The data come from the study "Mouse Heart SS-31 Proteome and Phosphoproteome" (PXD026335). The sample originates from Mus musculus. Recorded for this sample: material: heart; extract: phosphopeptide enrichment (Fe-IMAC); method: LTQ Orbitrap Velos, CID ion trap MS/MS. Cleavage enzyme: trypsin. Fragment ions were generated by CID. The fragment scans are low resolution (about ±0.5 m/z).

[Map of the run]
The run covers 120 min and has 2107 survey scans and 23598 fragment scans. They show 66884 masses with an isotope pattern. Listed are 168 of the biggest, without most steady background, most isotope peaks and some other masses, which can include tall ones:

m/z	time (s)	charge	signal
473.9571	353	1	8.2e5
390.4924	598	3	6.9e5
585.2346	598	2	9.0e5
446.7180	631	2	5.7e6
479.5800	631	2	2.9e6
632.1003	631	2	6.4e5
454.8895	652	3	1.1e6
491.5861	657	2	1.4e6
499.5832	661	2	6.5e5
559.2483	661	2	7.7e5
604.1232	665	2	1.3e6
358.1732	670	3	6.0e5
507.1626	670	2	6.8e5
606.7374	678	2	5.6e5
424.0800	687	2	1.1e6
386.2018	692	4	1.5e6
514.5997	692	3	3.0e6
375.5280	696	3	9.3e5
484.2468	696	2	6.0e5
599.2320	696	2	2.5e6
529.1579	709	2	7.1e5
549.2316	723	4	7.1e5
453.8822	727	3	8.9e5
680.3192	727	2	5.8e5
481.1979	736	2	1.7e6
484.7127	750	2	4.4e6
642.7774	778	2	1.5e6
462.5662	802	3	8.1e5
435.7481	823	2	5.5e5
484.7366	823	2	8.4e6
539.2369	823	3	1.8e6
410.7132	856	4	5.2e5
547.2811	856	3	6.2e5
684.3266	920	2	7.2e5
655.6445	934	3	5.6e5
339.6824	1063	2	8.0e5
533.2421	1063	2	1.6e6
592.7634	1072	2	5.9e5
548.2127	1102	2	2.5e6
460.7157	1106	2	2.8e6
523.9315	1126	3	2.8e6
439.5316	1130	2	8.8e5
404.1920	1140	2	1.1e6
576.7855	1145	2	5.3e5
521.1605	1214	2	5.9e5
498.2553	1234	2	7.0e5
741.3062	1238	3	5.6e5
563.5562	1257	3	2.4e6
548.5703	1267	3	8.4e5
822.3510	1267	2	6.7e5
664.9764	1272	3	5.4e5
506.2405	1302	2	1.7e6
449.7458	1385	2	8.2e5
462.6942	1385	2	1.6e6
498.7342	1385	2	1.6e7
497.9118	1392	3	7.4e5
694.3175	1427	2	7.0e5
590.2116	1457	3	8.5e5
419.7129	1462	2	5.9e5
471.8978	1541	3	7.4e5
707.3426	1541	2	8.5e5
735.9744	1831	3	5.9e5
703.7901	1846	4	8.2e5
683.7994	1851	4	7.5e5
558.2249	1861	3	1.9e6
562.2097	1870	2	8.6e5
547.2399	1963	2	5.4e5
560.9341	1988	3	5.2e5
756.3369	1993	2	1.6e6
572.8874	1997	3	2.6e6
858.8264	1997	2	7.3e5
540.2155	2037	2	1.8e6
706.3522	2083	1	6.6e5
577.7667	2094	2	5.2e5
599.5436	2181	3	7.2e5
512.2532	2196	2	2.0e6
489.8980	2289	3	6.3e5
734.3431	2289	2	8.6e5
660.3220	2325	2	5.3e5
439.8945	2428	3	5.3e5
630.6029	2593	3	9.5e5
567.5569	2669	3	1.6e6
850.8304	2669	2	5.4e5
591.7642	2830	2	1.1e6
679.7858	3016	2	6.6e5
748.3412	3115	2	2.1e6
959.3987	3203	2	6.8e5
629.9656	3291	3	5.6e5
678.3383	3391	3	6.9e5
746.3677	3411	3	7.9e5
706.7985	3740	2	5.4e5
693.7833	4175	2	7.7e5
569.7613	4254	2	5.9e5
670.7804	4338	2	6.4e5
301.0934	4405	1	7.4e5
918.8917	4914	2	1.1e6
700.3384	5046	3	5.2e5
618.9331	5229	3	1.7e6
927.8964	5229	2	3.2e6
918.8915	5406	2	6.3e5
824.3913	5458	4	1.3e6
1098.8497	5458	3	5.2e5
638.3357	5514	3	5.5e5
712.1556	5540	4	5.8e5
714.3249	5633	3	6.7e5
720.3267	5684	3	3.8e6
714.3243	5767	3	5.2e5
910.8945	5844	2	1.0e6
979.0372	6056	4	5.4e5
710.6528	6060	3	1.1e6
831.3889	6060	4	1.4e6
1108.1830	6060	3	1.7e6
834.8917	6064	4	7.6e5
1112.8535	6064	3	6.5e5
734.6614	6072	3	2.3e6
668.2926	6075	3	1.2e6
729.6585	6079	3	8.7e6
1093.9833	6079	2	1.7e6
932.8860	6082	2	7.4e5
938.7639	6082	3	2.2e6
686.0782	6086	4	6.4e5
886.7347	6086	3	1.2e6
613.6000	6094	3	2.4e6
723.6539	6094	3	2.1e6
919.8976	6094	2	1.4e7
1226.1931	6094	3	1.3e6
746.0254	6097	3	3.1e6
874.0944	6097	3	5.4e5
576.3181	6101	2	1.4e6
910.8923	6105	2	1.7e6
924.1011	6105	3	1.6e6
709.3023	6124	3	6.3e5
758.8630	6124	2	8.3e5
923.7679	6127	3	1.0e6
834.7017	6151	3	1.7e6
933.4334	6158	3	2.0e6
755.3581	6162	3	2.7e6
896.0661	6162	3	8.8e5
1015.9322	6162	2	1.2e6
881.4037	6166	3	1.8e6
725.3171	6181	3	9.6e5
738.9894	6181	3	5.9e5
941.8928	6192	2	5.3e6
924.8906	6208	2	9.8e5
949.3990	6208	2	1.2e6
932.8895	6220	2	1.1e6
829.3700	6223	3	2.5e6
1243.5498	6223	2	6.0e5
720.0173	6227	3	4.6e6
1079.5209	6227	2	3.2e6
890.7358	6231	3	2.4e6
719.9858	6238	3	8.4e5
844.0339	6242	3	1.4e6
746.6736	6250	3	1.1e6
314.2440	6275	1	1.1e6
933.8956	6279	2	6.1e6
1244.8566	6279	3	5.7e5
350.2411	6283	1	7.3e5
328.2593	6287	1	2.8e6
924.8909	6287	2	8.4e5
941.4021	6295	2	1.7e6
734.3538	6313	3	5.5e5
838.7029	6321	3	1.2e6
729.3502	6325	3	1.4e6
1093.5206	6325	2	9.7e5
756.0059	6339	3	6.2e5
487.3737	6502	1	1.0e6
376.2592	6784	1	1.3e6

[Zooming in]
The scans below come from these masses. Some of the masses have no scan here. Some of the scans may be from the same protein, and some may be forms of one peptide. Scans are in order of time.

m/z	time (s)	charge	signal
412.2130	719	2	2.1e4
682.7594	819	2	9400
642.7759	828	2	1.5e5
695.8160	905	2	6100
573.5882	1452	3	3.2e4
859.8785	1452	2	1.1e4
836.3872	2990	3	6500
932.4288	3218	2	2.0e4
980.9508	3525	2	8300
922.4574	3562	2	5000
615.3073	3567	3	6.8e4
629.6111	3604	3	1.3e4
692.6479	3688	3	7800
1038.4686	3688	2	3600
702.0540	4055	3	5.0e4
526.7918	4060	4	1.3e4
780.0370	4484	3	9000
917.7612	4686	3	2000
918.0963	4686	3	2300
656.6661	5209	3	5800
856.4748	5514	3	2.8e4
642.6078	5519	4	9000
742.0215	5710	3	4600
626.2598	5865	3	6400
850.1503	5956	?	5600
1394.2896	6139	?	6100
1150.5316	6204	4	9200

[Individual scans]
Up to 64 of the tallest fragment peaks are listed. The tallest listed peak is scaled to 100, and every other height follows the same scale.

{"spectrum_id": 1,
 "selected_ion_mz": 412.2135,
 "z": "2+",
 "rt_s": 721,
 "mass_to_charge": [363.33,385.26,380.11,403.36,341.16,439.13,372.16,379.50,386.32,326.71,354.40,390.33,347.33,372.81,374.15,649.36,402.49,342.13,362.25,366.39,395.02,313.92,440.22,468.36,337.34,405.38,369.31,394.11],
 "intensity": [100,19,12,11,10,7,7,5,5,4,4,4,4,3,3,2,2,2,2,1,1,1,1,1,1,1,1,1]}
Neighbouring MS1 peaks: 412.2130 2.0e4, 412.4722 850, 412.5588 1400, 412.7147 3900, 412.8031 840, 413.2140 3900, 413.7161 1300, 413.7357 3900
Leading candidate: unknown

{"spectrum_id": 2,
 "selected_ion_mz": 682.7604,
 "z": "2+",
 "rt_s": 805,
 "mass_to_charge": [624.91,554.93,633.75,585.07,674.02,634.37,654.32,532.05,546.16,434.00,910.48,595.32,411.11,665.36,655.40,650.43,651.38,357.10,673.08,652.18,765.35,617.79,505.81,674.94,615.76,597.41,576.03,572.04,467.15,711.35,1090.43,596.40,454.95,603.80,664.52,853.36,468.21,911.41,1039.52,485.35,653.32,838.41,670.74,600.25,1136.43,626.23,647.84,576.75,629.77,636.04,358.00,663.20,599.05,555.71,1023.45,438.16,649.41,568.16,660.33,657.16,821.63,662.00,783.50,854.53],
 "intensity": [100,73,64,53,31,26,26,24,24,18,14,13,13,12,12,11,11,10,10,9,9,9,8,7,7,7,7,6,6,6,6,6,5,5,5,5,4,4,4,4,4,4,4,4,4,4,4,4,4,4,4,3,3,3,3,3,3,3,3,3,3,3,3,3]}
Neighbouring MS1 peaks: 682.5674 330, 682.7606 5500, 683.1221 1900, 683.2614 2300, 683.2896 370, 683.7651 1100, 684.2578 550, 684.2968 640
Leading candidate: ASS[+79.9663]EGAQGSVS[+79.9663]PK
ID confidence: favoured
Close rivals: AS[+79.9663]SEGAQGSVS[+79.9663]PK, outside chance
Protein: LIM domain-binding protein 3 (Ldb3, Q9JKS4)
Assignments under the best match:
  411.11 y_3+
  597.41 y_5+
  654.32 y_6+
  853.36 y_8+
  910.48 y_9+
  1039.52 y_10+
  711.35 b_7+
  765.35 y_7-NH3+
  554.93 y_11-H3PO4++
  357.10 b_4-H3PO4+
  485.35 b_6-H3PO4+
  838.41 b_9-NH3+
  1023.45 b_11-H3PO4+
  633.75 precursor-H3PO4++
  674.02 precursor-H2O++
  655.40 y_6+ 13C
  854.53 y_8+ 13C
  911.41 y_9+ 13C

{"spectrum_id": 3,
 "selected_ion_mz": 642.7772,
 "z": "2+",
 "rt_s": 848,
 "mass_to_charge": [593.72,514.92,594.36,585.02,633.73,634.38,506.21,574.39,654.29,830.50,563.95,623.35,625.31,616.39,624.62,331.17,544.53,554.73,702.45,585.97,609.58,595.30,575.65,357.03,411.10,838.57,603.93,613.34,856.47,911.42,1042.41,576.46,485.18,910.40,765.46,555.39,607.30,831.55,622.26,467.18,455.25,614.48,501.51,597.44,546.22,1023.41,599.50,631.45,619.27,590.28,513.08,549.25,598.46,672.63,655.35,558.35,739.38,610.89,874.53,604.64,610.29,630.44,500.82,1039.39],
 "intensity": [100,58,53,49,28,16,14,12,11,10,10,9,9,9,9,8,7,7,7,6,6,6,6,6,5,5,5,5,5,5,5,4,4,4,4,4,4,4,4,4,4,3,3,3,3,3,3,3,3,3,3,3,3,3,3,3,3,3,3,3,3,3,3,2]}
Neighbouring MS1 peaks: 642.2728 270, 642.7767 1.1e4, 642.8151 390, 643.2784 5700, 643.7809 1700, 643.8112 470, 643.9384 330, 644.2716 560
Leading candidate: ASSEGAQGSVS[+79.9663]PK
ID confidence: probable
Close rivals: ASSEGAQGS[+79.9663]VSPK, outside chance
Protein: LIM domain-binding protein 3 (Ldb3, Q9JKS4)
Assignments under the best match:
  411.10 y_3+
  597.44 y_5+
  654.29 y_6+
  910.40 y_9+
  1039.39 y_10+
  563.95 y_11++
  874.53 b_10+
  514.92 y_11-H3PO4++
  485.18 b_6-H2O+
  613.34 b_7-H2O+
  856.47 b_10-H2O+
  1023.41 b_11-H2O+
  593.72 precursor-H3PO4++
  633.73 precursor-H2O++
  655.35 y_6+ 13C

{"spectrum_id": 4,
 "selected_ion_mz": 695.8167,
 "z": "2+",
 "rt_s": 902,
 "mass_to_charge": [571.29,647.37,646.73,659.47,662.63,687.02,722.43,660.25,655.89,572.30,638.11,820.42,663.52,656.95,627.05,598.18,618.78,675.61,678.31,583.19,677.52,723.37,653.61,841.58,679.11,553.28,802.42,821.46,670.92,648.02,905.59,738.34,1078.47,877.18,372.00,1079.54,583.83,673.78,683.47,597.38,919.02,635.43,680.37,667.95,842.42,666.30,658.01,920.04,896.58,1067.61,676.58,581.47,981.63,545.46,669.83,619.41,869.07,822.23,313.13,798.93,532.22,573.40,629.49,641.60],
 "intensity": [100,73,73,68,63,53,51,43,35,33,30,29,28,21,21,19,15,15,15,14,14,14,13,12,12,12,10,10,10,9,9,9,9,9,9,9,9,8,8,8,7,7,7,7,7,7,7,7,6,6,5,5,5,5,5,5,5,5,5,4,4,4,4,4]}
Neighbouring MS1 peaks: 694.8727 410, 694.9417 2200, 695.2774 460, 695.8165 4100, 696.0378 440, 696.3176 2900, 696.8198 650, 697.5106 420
Leading candidate: GPASPKDS[+79.9663]PPETK
ID confidence: secure
Protein: Myopalladin (Mypn, Q5DTJ9)
Assignments:
  571.29 y_5+
  738.34 y_6+
  981.63 y_8+
  1078.47 y_9+
  313.13 b_4+
  653.61 b_7+
  820.42 b_8+
  553.28 y_5-H2O+
  1067.61 y_10-H3PO4+
  635.43 b_7-H2O+
  722.43 b_8-H3PO4+
  802.42 b_8-H2O+
  618.78 y_11++ or y_12-H3PO4++
  646.73 precursor-H3PO4++
  687.02 precursor-H2O++
  572.30 y_5+ 13C
  723.37 b_8-H3PO4+ 13C
  821.46 b_8+ 13C

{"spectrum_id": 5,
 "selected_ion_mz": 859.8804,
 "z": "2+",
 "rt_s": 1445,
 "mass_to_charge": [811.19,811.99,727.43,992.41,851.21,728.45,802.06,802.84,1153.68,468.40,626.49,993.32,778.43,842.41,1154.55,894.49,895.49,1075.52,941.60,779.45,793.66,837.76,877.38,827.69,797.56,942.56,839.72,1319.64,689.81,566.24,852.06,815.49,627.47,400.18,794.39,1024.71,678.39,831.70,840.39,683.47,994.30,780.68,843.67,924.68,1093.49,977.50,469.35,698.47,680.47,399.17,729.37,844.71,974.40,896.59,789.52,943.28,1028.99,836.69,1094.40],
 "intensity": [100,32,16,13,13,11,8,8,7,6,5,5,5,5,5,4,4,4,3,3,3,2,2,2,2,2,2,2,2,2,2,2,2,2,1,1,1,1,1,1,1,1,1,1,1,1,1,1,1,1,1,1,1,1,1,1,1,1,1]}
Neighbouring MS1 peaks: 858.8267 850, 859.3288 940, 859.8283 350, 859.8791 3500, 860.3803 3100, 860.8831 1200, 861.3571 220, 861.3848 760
Leading candidate: GGQRS[+79.9663]PDVDTPEQPR
ID confidence: secure
Protein: Proline rich basic protein 1 (Prob1, A0A087WR45)
Assignments:
  626.49 y_5+
  727.43 y_6+
  842.41 y_7+
  941.60 y_8+
  1153.68 y_10+
  778.43 b_7+
  877.38 b_8+
  992.41 b_9+
  468.40 b_5-H3PO4+
  680.47 b_7-H3PO4+
  894.49 b_9-H3PO4+
  1075.52 b_10-H2O+
  811.19 precursor-H3PO4++
  851.21 precursor-H2O++
  469.35 b_5-H3PO4+ 13C
  627.47 y_5+ 13C
  942.56 y_8+ 13C
  993.32 b_9+ 13C
  1154.55 y_10+ 13C

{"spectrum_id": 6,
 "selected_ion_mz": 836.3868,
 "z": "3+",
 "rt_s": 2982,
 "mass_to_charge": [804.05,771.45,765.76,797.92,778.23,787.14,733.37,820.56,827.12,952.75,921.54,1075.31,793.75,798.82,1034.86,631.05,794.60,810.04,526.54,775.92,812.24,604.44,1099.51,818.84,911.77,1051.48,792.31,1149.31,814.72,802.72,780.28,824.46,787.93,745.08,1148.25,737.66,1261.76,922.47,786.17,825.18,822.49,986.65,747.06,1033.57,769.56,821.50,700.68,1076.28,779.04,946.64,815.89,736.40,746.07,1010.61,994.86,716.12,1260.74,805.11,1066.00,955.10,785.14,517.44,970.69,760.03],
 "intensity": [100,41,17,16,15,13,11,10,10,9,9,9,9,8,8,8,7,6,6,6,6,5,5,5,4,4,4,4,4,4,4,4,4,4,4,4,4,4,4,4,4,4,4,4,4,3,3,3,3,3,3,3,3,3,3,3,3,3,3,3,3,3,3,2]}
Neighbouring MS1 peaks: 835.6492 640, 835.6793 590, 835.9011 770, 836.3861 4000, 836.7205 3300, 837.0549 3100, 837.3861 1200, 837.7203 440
Leading candidate: LVKEES[+79.9663]ARSS[+79.9663]PELTSESLTQR
ID confidence: uncertain
Close rivals: LVKEESARS[+79.9663]S[+79.9663]PELTSESLTQR, uncertain; LVKEES[+79.9663]ARS[+79.9663]SPELTSESLTQR, outside chance
Protein: Supervillin (Svil, Q8K4L3)
Assignments under the best match:
  517.44 y_4+
  604.44 y_5+
  733.37 y_6+
  820.56 y_7+
  921.54 y_8+
  1260.74 y_11+
  955.10 y_16++
  765.76 y_19+++
  793.75 b_13++
  952.75 b_16++
  787.14 y_14-H3PO4++
  827.12 y_14-H2O++
  1075.31 y_18-H2O++
  745.08 b_13-H3PO4++
  1034.86 y_9+ or y_18-H3PO4++
  804.05 precursor-H3PO4+++
  821.50 y_7+ 13C
  922.47 y_8+ 13C

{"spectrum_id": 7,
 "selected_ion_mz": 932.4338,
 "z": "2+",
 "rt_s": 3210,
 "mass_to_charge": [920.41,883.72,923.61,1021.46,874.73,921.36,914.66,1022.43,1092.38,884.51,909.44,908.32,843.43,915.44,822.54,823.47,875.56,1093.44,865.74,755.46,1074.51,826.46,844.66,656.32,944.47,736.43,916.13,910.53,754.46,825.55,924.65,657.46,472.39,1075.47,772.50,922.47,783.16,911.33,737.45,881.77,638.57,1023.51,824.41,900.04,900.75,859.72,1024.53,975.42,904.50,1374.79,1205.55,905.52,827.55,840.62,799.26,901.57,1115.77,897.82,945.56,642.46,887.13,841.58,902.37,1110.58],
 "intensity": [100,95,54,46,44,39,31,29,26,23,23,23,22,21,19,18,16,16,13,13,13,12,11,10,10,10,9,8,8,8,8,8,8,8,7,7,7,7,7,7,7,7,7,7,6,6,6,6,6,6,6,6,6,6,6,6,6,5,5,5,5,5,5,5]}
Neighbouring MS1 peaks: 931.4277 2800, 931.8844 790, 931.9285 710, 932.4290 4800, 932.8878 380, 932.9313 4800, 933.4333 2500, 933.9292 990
Leading candidate: ALDTNGSLATPS[+79.9663]PSPEAR
ID confidence: uncertain
Close rivals: ALDTNGSLATPSPS[+79.9663]PEAR, uncertain
Protein: LIM domain-binding protein 3 (Ldb3, Q9JKS4)
Assignments under the best match:
  472.39 y_4+
  656.32 y_6+
  920.41 y_8+
  1021.46 y_9+
  1092.38 y_10+
  1205.55 y_11+
  772.50 b_8+
  843.43 b_9+
  944.47 b_10+
  822.54 y_8-H3PO4+
  1074.51 y_10-H2O+
  754.46 b_8-H2O+
  755.46 b_8-NH3+
  826.46 b_9-NH3+
  1110.58 b_12-H3PO4+
  883.72 precursor-H3PO4++
  923.61 precursor-H2O++
  827.55 b_9-NH3+ 13C
  921.36 y_8+ 13C
  945.56 b_10+ 13C
  1022.43 y_9+ 13C
  1093.44 y_10+ 13C

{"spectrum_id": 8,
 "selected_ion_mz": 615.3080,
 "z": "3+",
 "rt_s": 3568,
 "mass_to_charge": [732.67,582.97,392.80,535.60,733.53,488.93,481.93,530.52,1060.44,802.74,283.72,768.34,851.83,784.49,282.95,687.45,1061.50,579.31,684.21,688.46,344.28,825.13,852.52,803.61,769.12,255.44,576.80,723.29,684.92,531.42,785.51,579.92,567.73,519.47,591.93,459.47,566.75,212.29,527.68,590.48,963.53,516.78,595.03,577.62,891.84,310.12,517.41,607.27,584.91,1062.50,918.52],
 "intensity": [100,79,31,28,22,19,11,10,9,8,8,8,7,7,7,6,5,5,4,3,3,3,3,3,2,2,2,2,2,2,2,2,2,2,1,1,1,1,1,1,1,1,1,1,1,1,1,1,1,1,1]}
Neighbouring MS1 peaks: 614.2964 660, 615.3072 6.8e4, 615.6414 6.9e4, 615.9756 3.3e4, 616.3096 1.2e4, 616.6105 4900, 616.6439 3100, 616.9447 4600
Leading candidate: AAS[+79.9663]APPTDRLPPASSLGR
ID confidence: secure
Protein: Proline rich basic protein 1 (Prob1, A0A087WR45)
Assignments:
  687.45 y_7+
  344.28 y_7++
  784.49 y_8+
  392.80 y_8++
  684.21 y_13++
  732.67 y_14++
  488.93 y_14+++
  768.34 y_15++
  851.83 y_16++
  1060.44 b_10+
  802.74 y_16-H3PO4++
  535.60 y_16-H3PO4+++
  481.93 b_10-H3PO4++
  530.52 b_11-H3PO4++
  582.97 precursor-H3PO4+++
  688.46 y_7+ 13C
  785.51 y_8+ 13C
  1061.50 b_10+ 13C

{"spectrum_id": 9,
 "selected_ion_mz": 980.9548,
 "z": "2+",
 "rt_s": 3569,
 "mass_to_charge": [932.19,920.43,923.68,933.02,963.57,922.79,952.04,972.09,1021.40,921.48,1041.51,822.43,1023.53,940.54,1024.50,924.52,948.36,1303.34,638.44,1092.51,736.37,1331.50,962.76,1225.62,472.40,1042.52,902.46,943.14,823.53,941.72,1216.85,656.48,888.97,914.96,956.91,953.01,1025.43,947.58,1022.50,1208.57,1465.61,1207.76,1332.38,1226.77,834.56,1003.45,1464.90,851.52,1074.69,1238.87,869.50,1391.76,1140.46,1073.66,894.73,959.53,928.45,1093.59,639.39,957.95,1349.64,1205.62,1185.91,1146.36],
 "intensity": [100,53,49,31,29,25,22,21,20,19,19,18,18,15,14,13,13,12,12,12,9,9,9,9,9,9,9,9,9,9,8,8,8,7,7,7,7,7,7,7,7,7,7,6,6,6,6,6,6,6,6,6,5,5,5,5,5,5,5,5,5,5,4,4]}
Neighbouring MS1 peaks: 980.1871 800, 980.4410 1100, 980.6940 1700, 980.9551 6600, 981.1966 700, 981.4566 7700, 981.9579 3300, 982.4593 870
Leading candidate: PALDTNGSLATPSPS[+79.9663]PEAR
ID confidence: probable
Close rivals: PALDTNGSLATPS[+79.9663]PSPEAR, outside chance
Protein: LIM domain-binding protein 3 (Ldb3, Q9JKS4)
Assignments under the best match:
  472.40 y_4+
  736.37 y_6+
  920.43 y_8+
  1021.40 y_9+
  1092.51 y_10+
  1205.62 y_11+
  1349.64 y_13+
  869.50 b_9+
  940.54 b_10+
  1041.51 b_11+
  1225.62 b_13+
  638.44 y_6-H3PO4+
  822.43 y_8-H3PO4+
  902.46 y_8-H2O+
  1003.45 y_9-H2O+
  851.52 b_9-H2O+
  1023.53 b_11-H2O+
  1207.76 b_13-H2O+
  1208.57 b_13-NH3+
  1391.76 b_15-H3PO4+
  923.68 y_18-H2O++ or y_9-H3PO4+
  932.19 precursor-H3PO4++
  972.09 precursor-H2O++
  823.53 y_8-H3PO4+ 13C
  921.48 y_8+ 13C
  941.72 b_10+ 13C
  1022.50 y_9+ 13C
  1042.52 b_11+ 13C
  1093.59 y_10+ 13C
  1226.77 b_13+ 13C

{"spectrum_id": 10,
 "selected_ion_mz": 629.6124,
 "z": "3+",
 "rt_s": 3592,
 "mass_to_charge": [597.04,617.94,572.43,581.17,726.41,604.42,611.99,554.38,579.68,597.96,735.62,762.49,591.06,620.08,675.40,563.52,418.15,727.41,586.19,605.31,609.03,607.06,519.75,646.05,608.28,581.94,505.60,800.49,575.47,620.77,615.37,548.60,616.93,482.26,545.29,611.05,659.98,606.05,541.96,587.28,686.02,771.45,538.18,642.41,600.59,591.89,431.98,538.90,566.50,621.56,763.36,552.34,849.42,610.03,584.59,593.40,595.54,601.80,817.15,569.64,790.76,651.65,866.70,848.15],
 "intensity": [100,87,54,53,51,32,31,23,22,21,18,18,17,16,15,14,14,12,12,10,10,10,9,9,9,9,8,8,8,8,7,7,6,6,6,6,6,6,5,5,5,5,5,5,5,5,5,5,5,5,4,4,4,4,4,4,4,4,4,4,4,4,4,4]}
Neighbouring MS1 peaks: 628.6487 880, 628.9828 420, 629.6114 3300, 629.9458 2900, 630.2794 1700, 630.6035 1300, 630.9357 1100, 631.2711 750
Leading candidate: RSS[+79.9663]PAFPGGTSSAWENR
ID confidence: favoured
Close rivals: RS[+79.9663]SPAFPGGTSSAWENR, outside chance
Protein: Proline rich basic protein 1 (Prob1, A0A087WR45)
Assignments under the best match:
  604.42 y_4+
  675.40 y_5+
  762.49 y_6+
  849.42 y_7+
  581.17 y_11++
  726.41 b_6+
  519.75 b_10++
  563.52 b_11++
  607.06 b_12++
  642.41 b_13++
  735.62 b_14++
  646.05 y_12-H2O++
  554.38 b_11-H2O++
  593.40 b_13-H3PO4++
  597.04 precursor-H3PO4+++
  605.31 y_4+ 13C
  727.41 b_6+ 13C
  763.36 y_6+ 13C

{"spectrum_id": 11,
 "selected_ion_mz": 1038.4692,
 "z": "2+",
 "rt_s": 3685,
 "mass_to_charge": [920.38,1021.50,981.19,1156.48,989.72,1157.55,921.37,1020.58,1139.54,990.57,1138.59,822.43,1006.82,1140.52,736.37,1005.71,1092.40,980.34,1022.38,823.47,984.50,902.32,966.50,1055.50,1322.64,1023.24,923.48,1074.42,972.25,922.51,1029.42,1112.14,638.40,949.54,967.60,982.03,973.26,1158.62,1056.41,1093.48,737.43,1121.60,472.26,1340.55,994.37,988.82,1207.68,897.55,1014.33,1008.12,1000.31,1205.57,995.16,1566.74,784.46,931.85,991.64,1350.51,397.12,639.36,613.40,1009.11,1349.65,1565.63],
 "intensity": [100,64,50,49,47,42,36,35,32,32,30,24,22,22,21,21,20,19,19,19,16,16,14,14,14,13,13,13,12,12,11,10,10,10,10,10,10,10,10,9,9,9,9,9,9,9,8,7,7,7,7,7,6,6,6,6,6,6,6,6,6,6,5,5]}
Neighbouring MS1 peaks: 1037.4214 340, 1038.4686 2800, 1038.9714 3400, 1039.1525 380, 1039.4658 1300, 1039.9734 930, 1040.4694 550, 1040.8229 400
Compared with scan 9, the neutral mass is about 115.03 Da heavier. Shared peaks include scan 9's y_4+, y_6+, y_8+, y_9+, y_10+, y_11+ and y_13+. Moved by the same mass: scan 9's b_9+ to 984.50 (b_10+ here), b_10+ to 1055.50 (b_11+ here), b_11+ to 1156.48 (b_12+ here), b_13+ to 1340.55 (b_14+ here).
Leading candidate: DPALDTNGSLATPSPS[+79.9663]PEAR
ID confidence: secure
Protein: LIM domain-binding protein 3 (Ldb3, Q9JKS4)
Assignments:
  472.26 y_4+
  736.37 y_6+
  920.38 y_8+
  1021.50 y_9+
  1092.40 y_10+
  1205.57 y_11+
  1349.65 y_13+
  981.19 y_19++
  397.12 b_4+
  613.40 b_6+
  784.46 b_8+
  984.50 b_10+
  1055.50 b_11+
  1156.48 b_12+
  1340.55 b_14+
  638.40 y_6-H3PO4+
  822.43 y_8-H3PO4+
  902.32 y_8-H2O+
  923.48 y_9-H3PO4+
  994.37 y_10-H3PO4+
  1074.42 y_10-H2O+
  966.50 b_10-H2O+
  1138.59 b_12-H2O+
  1139.54 b_12-NH3+
  1322.64 b_14-H2O+
  989.72 precursor-H3PO4++
  1029.42 precursor-H2O++
  737.43 y_6+ 13C
  921.37 y_8+ 13C
  967.60 b_10-H2O+ 13C
  1022.38 y_9+ 13C
  1056.41 b_11+ 13C
  1093.48 y_10+ 13C
  1140.52 b_12-NH3+ 13C
  1157.55 b_12+ 13C

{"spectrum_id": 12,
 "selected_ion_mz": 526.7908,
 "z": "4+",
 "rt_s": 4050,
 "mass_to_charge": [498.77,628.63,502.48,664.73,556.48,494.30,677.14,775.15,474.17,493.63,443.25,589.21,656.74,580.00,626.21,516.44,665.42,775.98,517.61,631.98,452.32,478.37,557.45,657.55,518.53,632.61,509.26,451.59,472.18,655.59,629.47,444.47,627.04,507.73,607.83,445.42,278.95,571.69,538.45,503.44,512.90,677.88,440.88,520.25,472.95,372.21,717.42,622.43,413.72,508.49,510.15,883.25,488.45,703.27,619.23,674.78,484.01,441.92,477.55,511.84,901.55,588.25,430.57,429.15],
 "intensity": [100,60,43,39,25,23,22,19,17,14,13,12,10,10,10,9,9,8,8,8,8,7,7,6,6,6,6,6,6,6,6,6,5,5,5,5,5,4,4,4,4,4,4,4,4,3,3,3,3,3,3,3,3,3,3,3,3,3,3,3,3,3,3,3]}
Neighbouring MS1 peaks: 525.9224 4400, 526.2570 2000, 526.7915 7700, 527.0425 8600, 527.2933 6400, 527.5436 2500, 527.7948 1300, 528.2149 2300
Leading candidate: IPEPSS[+79.9663]PIKEPPPVLAKPK
ID confidence: favoured
Close rivals: IPEPS[+79.9663]SPIKEPPPVLAKPK, outside chance
Protein: Myopalladin (Mypn, Q5DTJ9)
Assignments under the best match:
  372.21 y_3+
  443.25 y_4+
  556.48 y_5+
  655.59 y_6+
  474.17 y_9++
  589.21 y_16+++
  664.73 y_18+++
  901.55 b_8+
  580.00 b_10++
  628.63 b_11++
  677.14 b_12++
  775.15 b_14++
  631.98 y_18-H3PO4+++ or y_17+++
  502.48 precursor-H3PO4++++
  557.45 y_5+ 13C

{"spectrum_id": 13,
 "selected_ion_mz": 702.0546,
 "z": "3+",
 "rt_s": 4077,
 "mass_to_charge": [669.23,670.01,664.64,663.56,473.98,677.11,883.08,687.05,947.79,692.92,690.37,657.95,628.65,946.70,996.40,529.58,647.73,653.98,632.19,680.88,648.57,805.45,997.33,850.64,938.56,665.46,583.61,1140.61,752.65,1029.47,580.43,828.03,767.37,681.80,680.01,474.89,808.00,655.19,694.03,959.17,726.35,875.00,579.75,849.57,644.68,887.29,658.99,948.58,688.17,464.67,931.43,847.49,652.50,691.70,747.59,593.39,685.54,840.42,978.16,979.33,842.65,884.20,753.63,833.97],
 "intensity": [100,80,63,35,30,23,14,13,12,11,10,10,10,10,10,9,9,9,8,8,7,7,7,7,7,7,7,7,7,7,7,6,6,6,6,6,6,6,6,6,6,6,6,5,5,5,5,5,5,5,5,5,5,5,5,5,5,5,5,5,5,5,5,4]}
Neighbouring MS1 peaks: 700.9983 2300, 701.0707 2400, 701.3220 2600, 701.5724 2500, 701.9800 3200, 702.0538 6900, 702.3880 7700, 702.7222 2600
Leading candidate: IPEPSS[+79.9663]PIKEPPPVLAKPK
ID confidence: favoured
Close rivals: IPEPS[+79.9663]SPIKEPPPVLAKPK, outside chance
Protein: Myopalladin (Mypn, Q5DTJ9)
Assignments under the best match:
  752.65 y_7+
  849.57 y_8+
  946.70 y_9+
  473.98 y_9++
  883.08 y_16++
  947.79 y_17++
  632.19 y_17+++
  996.40 y_18++
  664.64 y_18+++
  1029.47 b_9+
  628.65 b_11++
  677.11 b_12++
  529.58 y_10-H2O++
  690.37 b_7-H3PO4+
  669.23 precursor-H3PO4+++

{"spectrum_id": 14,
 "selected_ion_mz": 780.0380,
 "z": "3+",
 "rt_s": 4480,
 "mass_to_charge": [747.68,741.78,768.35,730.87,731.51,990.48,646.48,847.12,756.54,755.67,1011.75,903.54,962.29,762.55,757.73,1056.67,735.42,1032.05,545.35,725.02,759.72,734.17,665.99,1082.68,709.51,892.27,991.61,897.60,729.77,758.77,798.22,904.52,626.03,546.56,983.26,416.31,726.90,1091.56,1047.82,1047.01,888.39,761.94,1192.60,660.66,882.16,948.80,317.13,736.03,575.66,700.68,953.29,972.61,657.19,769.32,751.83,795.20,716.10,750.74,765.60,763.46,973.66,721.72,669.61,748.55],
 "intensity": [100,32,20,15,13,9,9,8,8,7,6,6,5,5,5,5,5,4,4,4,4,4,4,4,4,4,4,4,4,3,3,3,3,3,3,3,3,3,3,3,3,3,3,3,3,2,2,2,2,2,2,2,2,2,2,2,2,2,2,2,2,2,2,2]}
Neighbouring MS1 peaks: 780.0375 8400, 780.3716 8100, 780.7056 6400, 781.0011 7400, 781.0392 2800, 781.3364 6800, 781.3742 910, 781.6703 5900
Leading candidate: KFS[+79.9663]LKEFGETTSEQTEVAAR
ID confidence: probable
Protein: Supervillin (Svil, Q8K4L3)
Assignments:
  317.13 y_3+
  416.31 y_4+
  545.35 y_5+
  646.48 y_6+
  903.54 y_8+
  990.48 y_9+
  1091.56 y_10+
  1192.60 y_11+
  1032.05 y_18++
  847.12 b_14++
  897.60 b_15++
  1082.68 b_19++
  1056.67 y_19-H3PO4++
  731.51 y_19-H2O+++
  626.03 b_11-H3PO4++
  669.61 b_12-H3PO4++
  734.17 b_13-H3PO4++
  798.22 b_14-H3PO4++
  747.68 precursor-H3PO4+++
  904.52 y_8+ 13C
  991.61 y_9+ 13C

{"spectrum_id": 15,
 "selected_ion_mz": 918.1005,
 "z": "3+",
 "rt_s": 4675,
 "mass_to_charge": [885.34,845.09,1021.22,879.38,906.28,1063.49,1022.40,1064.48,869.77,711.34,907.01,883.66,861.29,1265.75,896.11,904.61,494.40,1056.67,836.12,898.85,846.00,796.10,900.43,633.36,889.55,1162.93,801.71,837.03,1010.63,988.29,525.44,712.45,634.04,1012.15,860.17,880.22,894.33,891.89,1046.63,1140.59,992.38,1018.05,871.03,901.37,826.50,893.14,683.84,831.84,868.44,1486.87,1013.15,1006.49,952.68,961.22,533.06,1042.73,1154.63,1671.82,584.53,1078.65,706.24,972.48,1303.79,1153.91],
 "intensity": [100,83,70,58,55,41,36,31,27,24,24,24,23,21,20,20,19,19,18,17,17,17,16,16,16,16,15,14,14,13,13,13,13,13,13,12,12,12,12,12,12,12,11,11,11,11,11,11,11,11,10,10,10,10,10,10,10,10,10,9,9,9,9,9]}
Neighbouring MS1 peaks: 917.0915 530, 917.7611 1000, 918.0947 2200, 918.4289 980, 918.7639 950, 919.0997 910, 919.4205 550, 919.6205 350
Leading candidate: LGEQGPEPGPTPPQTPT[+79.9663]PPST[+79.9663]PPLAK via the M+1 peak
ID confidence: favoured
Close rivals: LGEQGPEPGPTPPQTPT[+79.9663]PPS[+79.9663]TPPLAK via the M+1 peak, outside chance; LGEQGPEPGPTPPQT[+79.9663]PTPPST[+79.9663]PPLAK via the M+1 peak, outside chance
Protein: Rho GTPase-activating protein 17 (Arhgap17, Q3UIA2)
Assignments under the best match:
  525.44 y_5+
  706.24 y_6+
  494.40 y_9++
  1265.75 y_11+
  633.36 y_11++
  683.84 y_12++
  845.09 y_15++
  972.48 y_18++
  1021.22 y_19++
  711.34 b_7+
  1063.49 b_11+
  1486.87 b_15+
  889.55 y_9-H3PO4+
  796.10 y_15-H3PO4++ or y_14++
  1162.93 y_22++ or b_22++
  885.34 precursor-H3PO4+++
  712.45 b_7+ 13C
  1064.48 b_11+ 13C

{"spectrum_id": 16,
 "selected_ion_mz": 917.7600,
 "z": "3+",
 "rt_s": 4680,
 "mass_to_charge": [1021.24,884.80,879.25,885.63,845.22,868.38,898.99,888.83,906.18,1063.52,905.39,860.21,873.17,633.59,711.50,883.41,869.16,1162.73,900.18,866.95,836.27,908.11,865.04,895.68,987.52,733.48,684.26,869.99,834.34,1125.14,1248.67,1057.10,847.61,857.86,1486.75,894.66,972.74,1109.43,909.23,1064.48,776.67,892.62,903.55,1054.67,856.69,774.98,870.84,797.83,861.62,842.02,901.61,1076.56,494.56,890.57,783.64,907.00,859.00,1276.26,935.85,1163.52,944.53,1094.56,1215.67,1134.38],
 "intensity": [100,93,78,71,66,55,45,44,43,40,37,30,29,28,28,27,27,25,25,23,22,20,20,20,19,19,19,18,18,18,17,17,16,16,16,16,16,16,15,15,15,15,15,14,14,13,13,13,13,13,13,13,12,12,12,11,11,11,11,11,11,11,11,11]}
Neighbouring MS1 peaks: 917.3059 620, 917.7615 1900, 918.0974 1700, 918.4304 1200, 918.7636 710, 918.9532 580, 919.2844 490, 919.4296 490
Leading candidate: LGEQGPEPGPTPPQTPT[+79.9663]PPST[+79.9663]PPLAK
ID confidence: outside chance
Close rivals: LGEQGPEPGPTPPQT[+79.9663]PTPPST[+79.9663]PPLAK, outside chance; LGEQGPEPGPTPPQTPT[+79.9663]PPS[+79.9663]TPPLAK, outside chance; LGEQGPEPGPTPPQT[+79.9663]PTPPS[+79.9663]TPPLAK, outside chance
Protein: Rho GTPase-activating protein 17 (Arhgap17, Q3UIA2)
Assignments under the best match:
  890.57 y_8+
  987.52 y_9+
  494.56 y_9++
  633.59 y_11++
  845.22 y_15++
  895.68 y_16++
  972.74 y_18++
  1021.24 y_19++
  1134.38 y_21++
  711.50 b_7+
  1063.52 b_11+
  1486.75 b_15+
  783.64 b_16-H2O++
  1162.73 y_22++ or b_22++
  884.80 precursor-H3PO4+++
  1064.48 b_11+ 13C

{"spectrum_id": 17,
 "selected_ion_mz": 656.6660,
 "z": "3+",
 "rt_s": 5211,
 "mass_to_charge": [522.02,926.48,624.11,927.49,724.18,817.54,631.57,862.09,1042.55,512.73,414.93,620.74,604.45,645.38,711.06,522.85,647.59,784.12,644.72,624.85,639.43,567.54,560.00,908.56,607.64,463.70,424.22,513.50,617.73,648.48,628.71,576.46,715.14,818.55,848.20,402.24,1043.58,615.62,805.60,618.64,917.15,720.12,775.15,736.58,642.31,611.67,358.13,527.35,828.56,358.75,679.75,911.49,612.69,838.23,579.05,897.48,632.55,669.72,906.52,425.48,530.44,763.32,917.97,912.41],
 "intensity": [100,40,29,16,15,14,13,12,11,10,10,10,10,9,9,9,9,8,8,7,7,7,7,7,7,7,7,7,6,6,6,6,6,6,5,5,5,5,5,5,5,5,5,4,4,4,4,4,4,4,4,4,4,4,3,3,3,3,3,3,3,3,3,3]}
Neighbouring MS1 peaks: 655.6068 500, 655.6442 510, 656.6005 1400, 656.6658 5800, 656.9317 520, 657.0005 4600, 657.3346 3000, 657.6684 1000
Leading candidate: RTPS[+79.9663]PPPLPQWTQGVAR
ID confidence: favoured
Close rivals: RT[+79.9663]PSPPPLPQWTQGVAR, outside chance
Protein: Proline rich basic protein 1 (Prob1, A0A087WR45)
Assignments under the best match:
  402.24 y_4+
  530.44 y_5+
  631.57 y_6+
  817.54 y_7+
  1042.55 y_9+
  522.02 y_9++
  724.18 y_13++
  906.52 y_16++
  926.48 b_8+
  784.12 b_13++
  862.09 b_15++
  424.22 b_4-H3PO4+
  828.56 b_8-H3PO4+
  414.93 b_8-H3PO4++
  527.35 b_10-H3PO4++
  620.74 b_11-H3PO4++
  711.06 b_12-H2O++
  512.73 b_9++ or y_9-H2O++
  624.11 precursor-H3PO4+++
  632.55 y_6+ 13C
  818.55 y_7+ 13C
  927.49 b_8+ 13C
  1043.58 y_9+ 13C

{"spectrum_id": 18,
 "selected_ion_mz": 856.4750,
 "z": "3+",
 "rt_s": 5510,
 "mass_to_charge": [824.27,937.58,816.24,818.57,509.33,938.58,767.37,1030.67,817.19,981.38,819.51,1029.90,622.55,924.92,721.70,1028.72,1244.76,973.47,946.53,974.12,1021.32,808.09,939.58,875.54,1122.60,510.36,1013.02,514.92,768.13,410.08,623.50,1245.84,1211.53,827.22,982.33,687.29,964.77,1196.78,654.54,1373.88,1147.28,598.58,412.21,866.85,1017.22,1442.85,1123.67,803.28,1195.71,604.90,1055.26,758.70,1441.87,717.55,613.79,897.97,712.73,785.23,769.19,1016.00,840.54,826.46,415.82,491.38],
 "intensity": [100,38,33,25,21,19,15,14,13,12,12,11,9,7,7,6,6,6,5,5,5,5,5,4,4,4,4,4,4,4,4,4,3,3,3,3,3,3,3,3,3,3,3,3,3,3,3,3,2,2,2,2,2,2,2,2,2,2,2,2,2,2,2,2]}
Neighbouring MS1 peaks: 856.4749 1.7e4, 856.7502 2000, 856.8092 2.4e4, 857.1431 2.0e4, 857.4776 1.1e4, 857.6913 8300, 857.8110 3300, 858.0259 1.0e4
Leading candidate: RPIPISTTAPPIQS[+79.9663]PLPVIPHQK
ID confidence: secure
Protein: LIM domain-binding protein 3 (Ldb3, Q9JKS4)
Assignments:
  412.21 y_3+
  509.33 y_4+
  622.55 y_5+
  818.57 y_7+
  1028.72 y_9+
  514.92 y_9++
  1195.71 y_10+
  816.24 y_14++
  937.58 b_9+
  1244.76 b_12+
  1147.28 b_21++
  491.38 y_4-H2O+
  1441.87 b_14-H3PO4+
  826.46 b_16-H3PO4++
  981.38 b_19-H3PO4++
  1029.90 b_20-H3PO4++
  767.37 y_13++ or y_14-H3PO4++
  824.27 precursor-H3PO4+++
  510.36 y_4+ 13C
  623.50 y_5+ 13C
  819.51 y_7+ 13C
  938.58 b_9+ 13C
  1245.84 b_12+ 13C
  1442.85 b_14-H3PO4+ 13C

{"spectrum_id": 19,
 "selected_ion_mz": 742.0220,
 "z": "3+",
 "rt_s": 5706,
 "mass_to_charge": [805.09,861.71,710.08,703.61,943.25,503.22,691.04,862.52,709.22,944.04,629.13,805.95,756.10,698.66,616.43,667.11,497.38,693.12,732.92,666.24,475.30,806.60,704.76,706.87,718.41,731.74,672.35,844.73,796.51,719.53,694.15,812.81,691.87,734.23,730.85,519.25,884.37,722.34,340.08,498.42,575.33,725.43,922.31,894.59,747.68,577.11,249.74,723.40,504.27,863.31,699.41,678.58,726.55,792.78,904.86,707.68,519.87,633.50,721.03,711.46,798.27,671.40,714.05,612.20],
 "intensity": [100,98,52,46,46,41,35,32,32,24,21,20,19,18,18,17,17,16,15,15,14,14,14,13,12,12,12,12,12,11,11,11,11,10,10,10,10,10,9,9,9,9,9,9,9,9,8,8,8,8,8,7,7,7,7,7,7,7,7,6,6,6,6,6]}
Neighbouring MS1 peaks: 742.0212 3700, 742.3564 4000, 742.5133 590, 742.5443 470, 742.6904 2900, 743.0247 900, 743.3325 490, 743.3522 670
Leading candidate: [-17.0265]-QVEYLDLDLDSGKST[+79.9663]PPRK
ID confidence: favoured
Close rivals: [-17.0265]-QVEYLDLDLDSGKS[+79.9663]TPPRK, outside chance; [-17.0265]-QVEYLDLDLDS[+79.9663]GKSTPPRK, outside chance
Protein: GRB2-associated-binding protein 1 (Gab1, Q9QYY0)
Assignments under the best match:
  497.38 y_4+
  519.25 y_9++
  577.11 y_10++
  633.50 y_11++
  691.04 y_12++
  747.68 y_13++
  805.09 y_14++
  861.71 y_15++
  943.25 y_16++
  503.22 b_4+
  616.43 b_5+
  698.66 y_13-H3PO4++
  756.10 y_14-H3PO4++
  709.22 precursor-H3PO4+++
  504.27 b_4+ 13C

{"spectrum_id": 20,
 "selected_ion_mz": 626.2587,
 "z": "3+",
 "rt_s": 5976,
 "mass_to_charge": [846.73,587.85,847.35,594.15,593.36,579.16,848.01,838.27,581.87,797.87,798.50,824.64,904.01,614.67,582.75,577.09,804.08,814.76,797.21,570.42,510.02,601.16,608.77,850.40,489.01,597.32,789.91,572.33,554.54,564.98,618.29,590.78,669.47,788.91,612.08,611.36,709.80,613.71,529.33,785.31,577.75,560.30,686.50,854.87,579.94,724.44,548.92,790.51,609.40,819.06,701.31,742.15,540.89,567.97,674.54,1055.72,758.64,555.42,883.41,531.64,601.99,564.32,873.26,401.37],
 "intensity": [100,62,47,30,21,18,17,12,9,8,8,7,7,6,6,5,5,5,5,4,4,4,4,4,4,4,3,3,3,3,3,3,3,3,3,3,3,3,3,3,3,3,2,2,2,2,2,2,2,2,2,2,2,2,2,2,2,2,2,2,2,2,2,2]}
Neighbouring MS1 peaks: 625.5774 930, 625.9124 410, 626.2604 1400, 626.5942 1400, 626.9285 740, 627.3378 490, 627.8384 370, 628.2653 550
Leading candidate: unidentified

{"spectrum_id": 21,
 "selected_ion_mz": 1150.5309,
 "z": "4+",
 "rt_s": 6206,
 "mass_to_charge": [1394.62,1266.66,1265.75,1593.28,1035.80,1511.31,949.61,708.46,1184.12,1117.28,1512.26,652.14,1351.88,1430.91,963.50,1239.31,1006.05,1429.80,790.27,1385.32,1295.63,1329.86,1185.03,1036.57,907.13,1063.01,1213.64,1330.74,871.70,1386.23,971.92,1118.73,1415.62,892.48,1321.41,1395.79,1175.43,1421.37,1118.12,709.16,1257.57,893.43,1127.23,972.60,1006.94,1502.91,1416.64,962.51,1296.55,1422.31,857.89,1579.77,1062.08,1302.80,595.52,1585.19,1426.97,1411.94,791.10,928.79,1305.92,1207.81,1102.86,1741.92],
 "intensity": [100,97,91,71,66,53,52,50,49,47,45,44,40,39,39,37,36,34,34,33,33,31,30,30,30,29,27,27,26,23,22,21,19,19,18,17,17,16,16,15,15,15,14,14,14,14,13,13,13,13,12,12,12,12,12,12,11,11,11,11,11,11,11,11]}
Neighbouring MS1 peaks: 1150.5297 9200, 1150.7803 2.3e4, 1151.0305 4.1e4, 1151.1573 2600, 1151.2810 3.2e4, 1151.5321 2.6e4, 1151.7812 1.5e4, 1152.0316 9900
Leading candidate: [+27.9949]-RHPYFYAPELLYYAEQYNEILTQC[+57.0215]C[+57.0215]AEADKESC[+57.0215]LTPK
ID confidence: favoured
Protein: Albumin (Alb, P07724), if the peptide is right
Assignments:
  962.51 y_8+
  949.61 y_16++
  1006.05 y_17++
  1127.23 y_19++
  1184.12 y_20++
  1265.75 y_21++
  1329.86 y_22++
  1429.80 y_24++
  1511.31 y_25++
  1426.97 y_35+++
  892.48 b_6+
  963.50 b_7+
  595.52 b_9++
  1302.80 b_10+
  652.14 b_10++
  1415.62 b_11+
  708.46 b_11++
  1741.92 b_13+
  871.70 b_13++
  907.13 b_14++
  1035.80 b_16++
  1117.28 b_17++
  1351.88 b_21++
  1416.64 b_11+ 13C

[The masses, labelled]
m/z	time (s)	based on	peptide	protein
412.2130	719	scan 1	unknown	-
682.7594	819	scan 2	ASS[+79.9663]EGAQGSVS[+79.9663]PK (site uncertain)	Ldb3
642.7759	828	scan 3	ASSEGAQGSVS[+79.9663]PK (site uncertain)	Ldb3
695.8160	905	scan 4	GPASPKDS[+79.9663]PPETK	Mypn
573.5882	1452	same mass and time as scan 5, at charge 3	GGQRS[+79.9663]PDVDTPEQPR	Prob1
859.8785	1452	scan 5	GGQRS[+79.9663]PDVDTPEQPR	Prob1
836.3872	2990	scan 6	LVKEES[+79.9663]ARSS[+79.9663]PELTSESLTQR (site uncertain)	Svil
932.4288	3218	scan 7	ALDTNGSLATPS[+79.9663]PSPEAR (site uncertain)	Ldb3
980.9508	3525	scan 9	PALDTNGSLATPSPS[+79.9663]PEAR (site uncertain)	Ldb3
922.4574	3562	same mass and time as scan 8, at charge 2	AAS[+79.9663]APPTDRLPPASSLGR	Prob1
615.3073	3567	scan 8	AAS[+79.9663]APPTDRLPPASSLGR	Prob1
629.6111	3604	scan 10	RSS[+79.9663]PAFPGGTSSAWENR (site uncertain)	Prob1
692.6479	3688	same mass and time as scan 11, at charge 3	DPALDTNGSLATPSPS[+79.9663]PEAR	Ldb3
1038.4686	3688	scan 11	DPALDTNGSLATPSPS[+79.9663]PEAR	Ldb3
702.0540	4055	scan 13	IPEPSS[+79.9663]PIKEPPPVLAKPK (site uncertain)	Mypn
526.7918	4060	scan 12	IPEPSS[+79.9663]PIKEPPPVLAKPK (site uncertain)	Mypn
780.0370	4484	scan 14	KFS[+79.9663]LKEFGETTSEQTEVAAR	Svil
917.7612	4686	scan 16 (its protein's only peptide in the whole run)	LGEQGPEPGPTPPQTPT[+79.9663]PPST[+79.9663]PPLAK (site uncertain)	Arhgap17 (rests on one peptide)
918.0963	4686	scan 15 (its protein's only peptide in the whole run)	LGEQGPEPGPTPPQTPT[+79.9663]PPST[+79.9663]PPLAK via the M+1 peak (site uncertain)	Arhgap17 (rests on one peptide)
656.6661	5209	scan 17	RTPS[+79.9663]PPPLPQWTQGVAR (site uncertain)	Prob1
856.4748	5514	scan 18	RPIPISTTAPPIQS[+79.9663]PLPVIPHQK	Ldb3
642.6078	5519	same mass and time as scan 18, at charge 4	RPIPISTTAPPIQS[+79.9663]PLPVIPHQK	Ldb3
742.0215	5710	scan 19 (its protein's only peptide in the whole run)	[-17.0265]-QVEYLDLDLDSGKST[+79.9663]PPRK (site uncertain)	Gab1 (rests on one peptide)
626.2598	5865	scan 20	unknown	-
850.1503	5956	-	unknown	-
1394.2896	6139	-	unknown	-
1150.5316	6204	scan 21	[+27.9949]-RHPYFYAPELLYYAEQYNEILTQC[+57.0215]C[+57.0215]AEADKESC[+57.0215]LTPK (uncertain)	Alb, if the peptide is right

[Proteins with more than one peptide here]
- Scans 2, 3, 7, 9, 11 and 18: 5 peptides of LIM domain-binding protein 3 (Ldb3, Q9JKS4). These scans cover residues 85-127 and 169-181 of its 723 residues.
- Scans 4, 12 and 13: 2 peptides of Myopalladin (Mypn, Q5DTJ9). These scans cover residues 122-134 and 636-654 of its 1315 residues.
- Scans 5, 8, 10 and 17: 4 peptides of Proline rich basic protein 1 (Prob1, A0A087WR45). These scans cover residues 421-437, 448-464, 572-586 and 846-863 of its 1010 residues.
- Scans 6 and 14: 2 peptides of Supervillin (Svil, Q8K4L3). These scans cover residues 291-311 and 1009-1028 of its 2170 residues.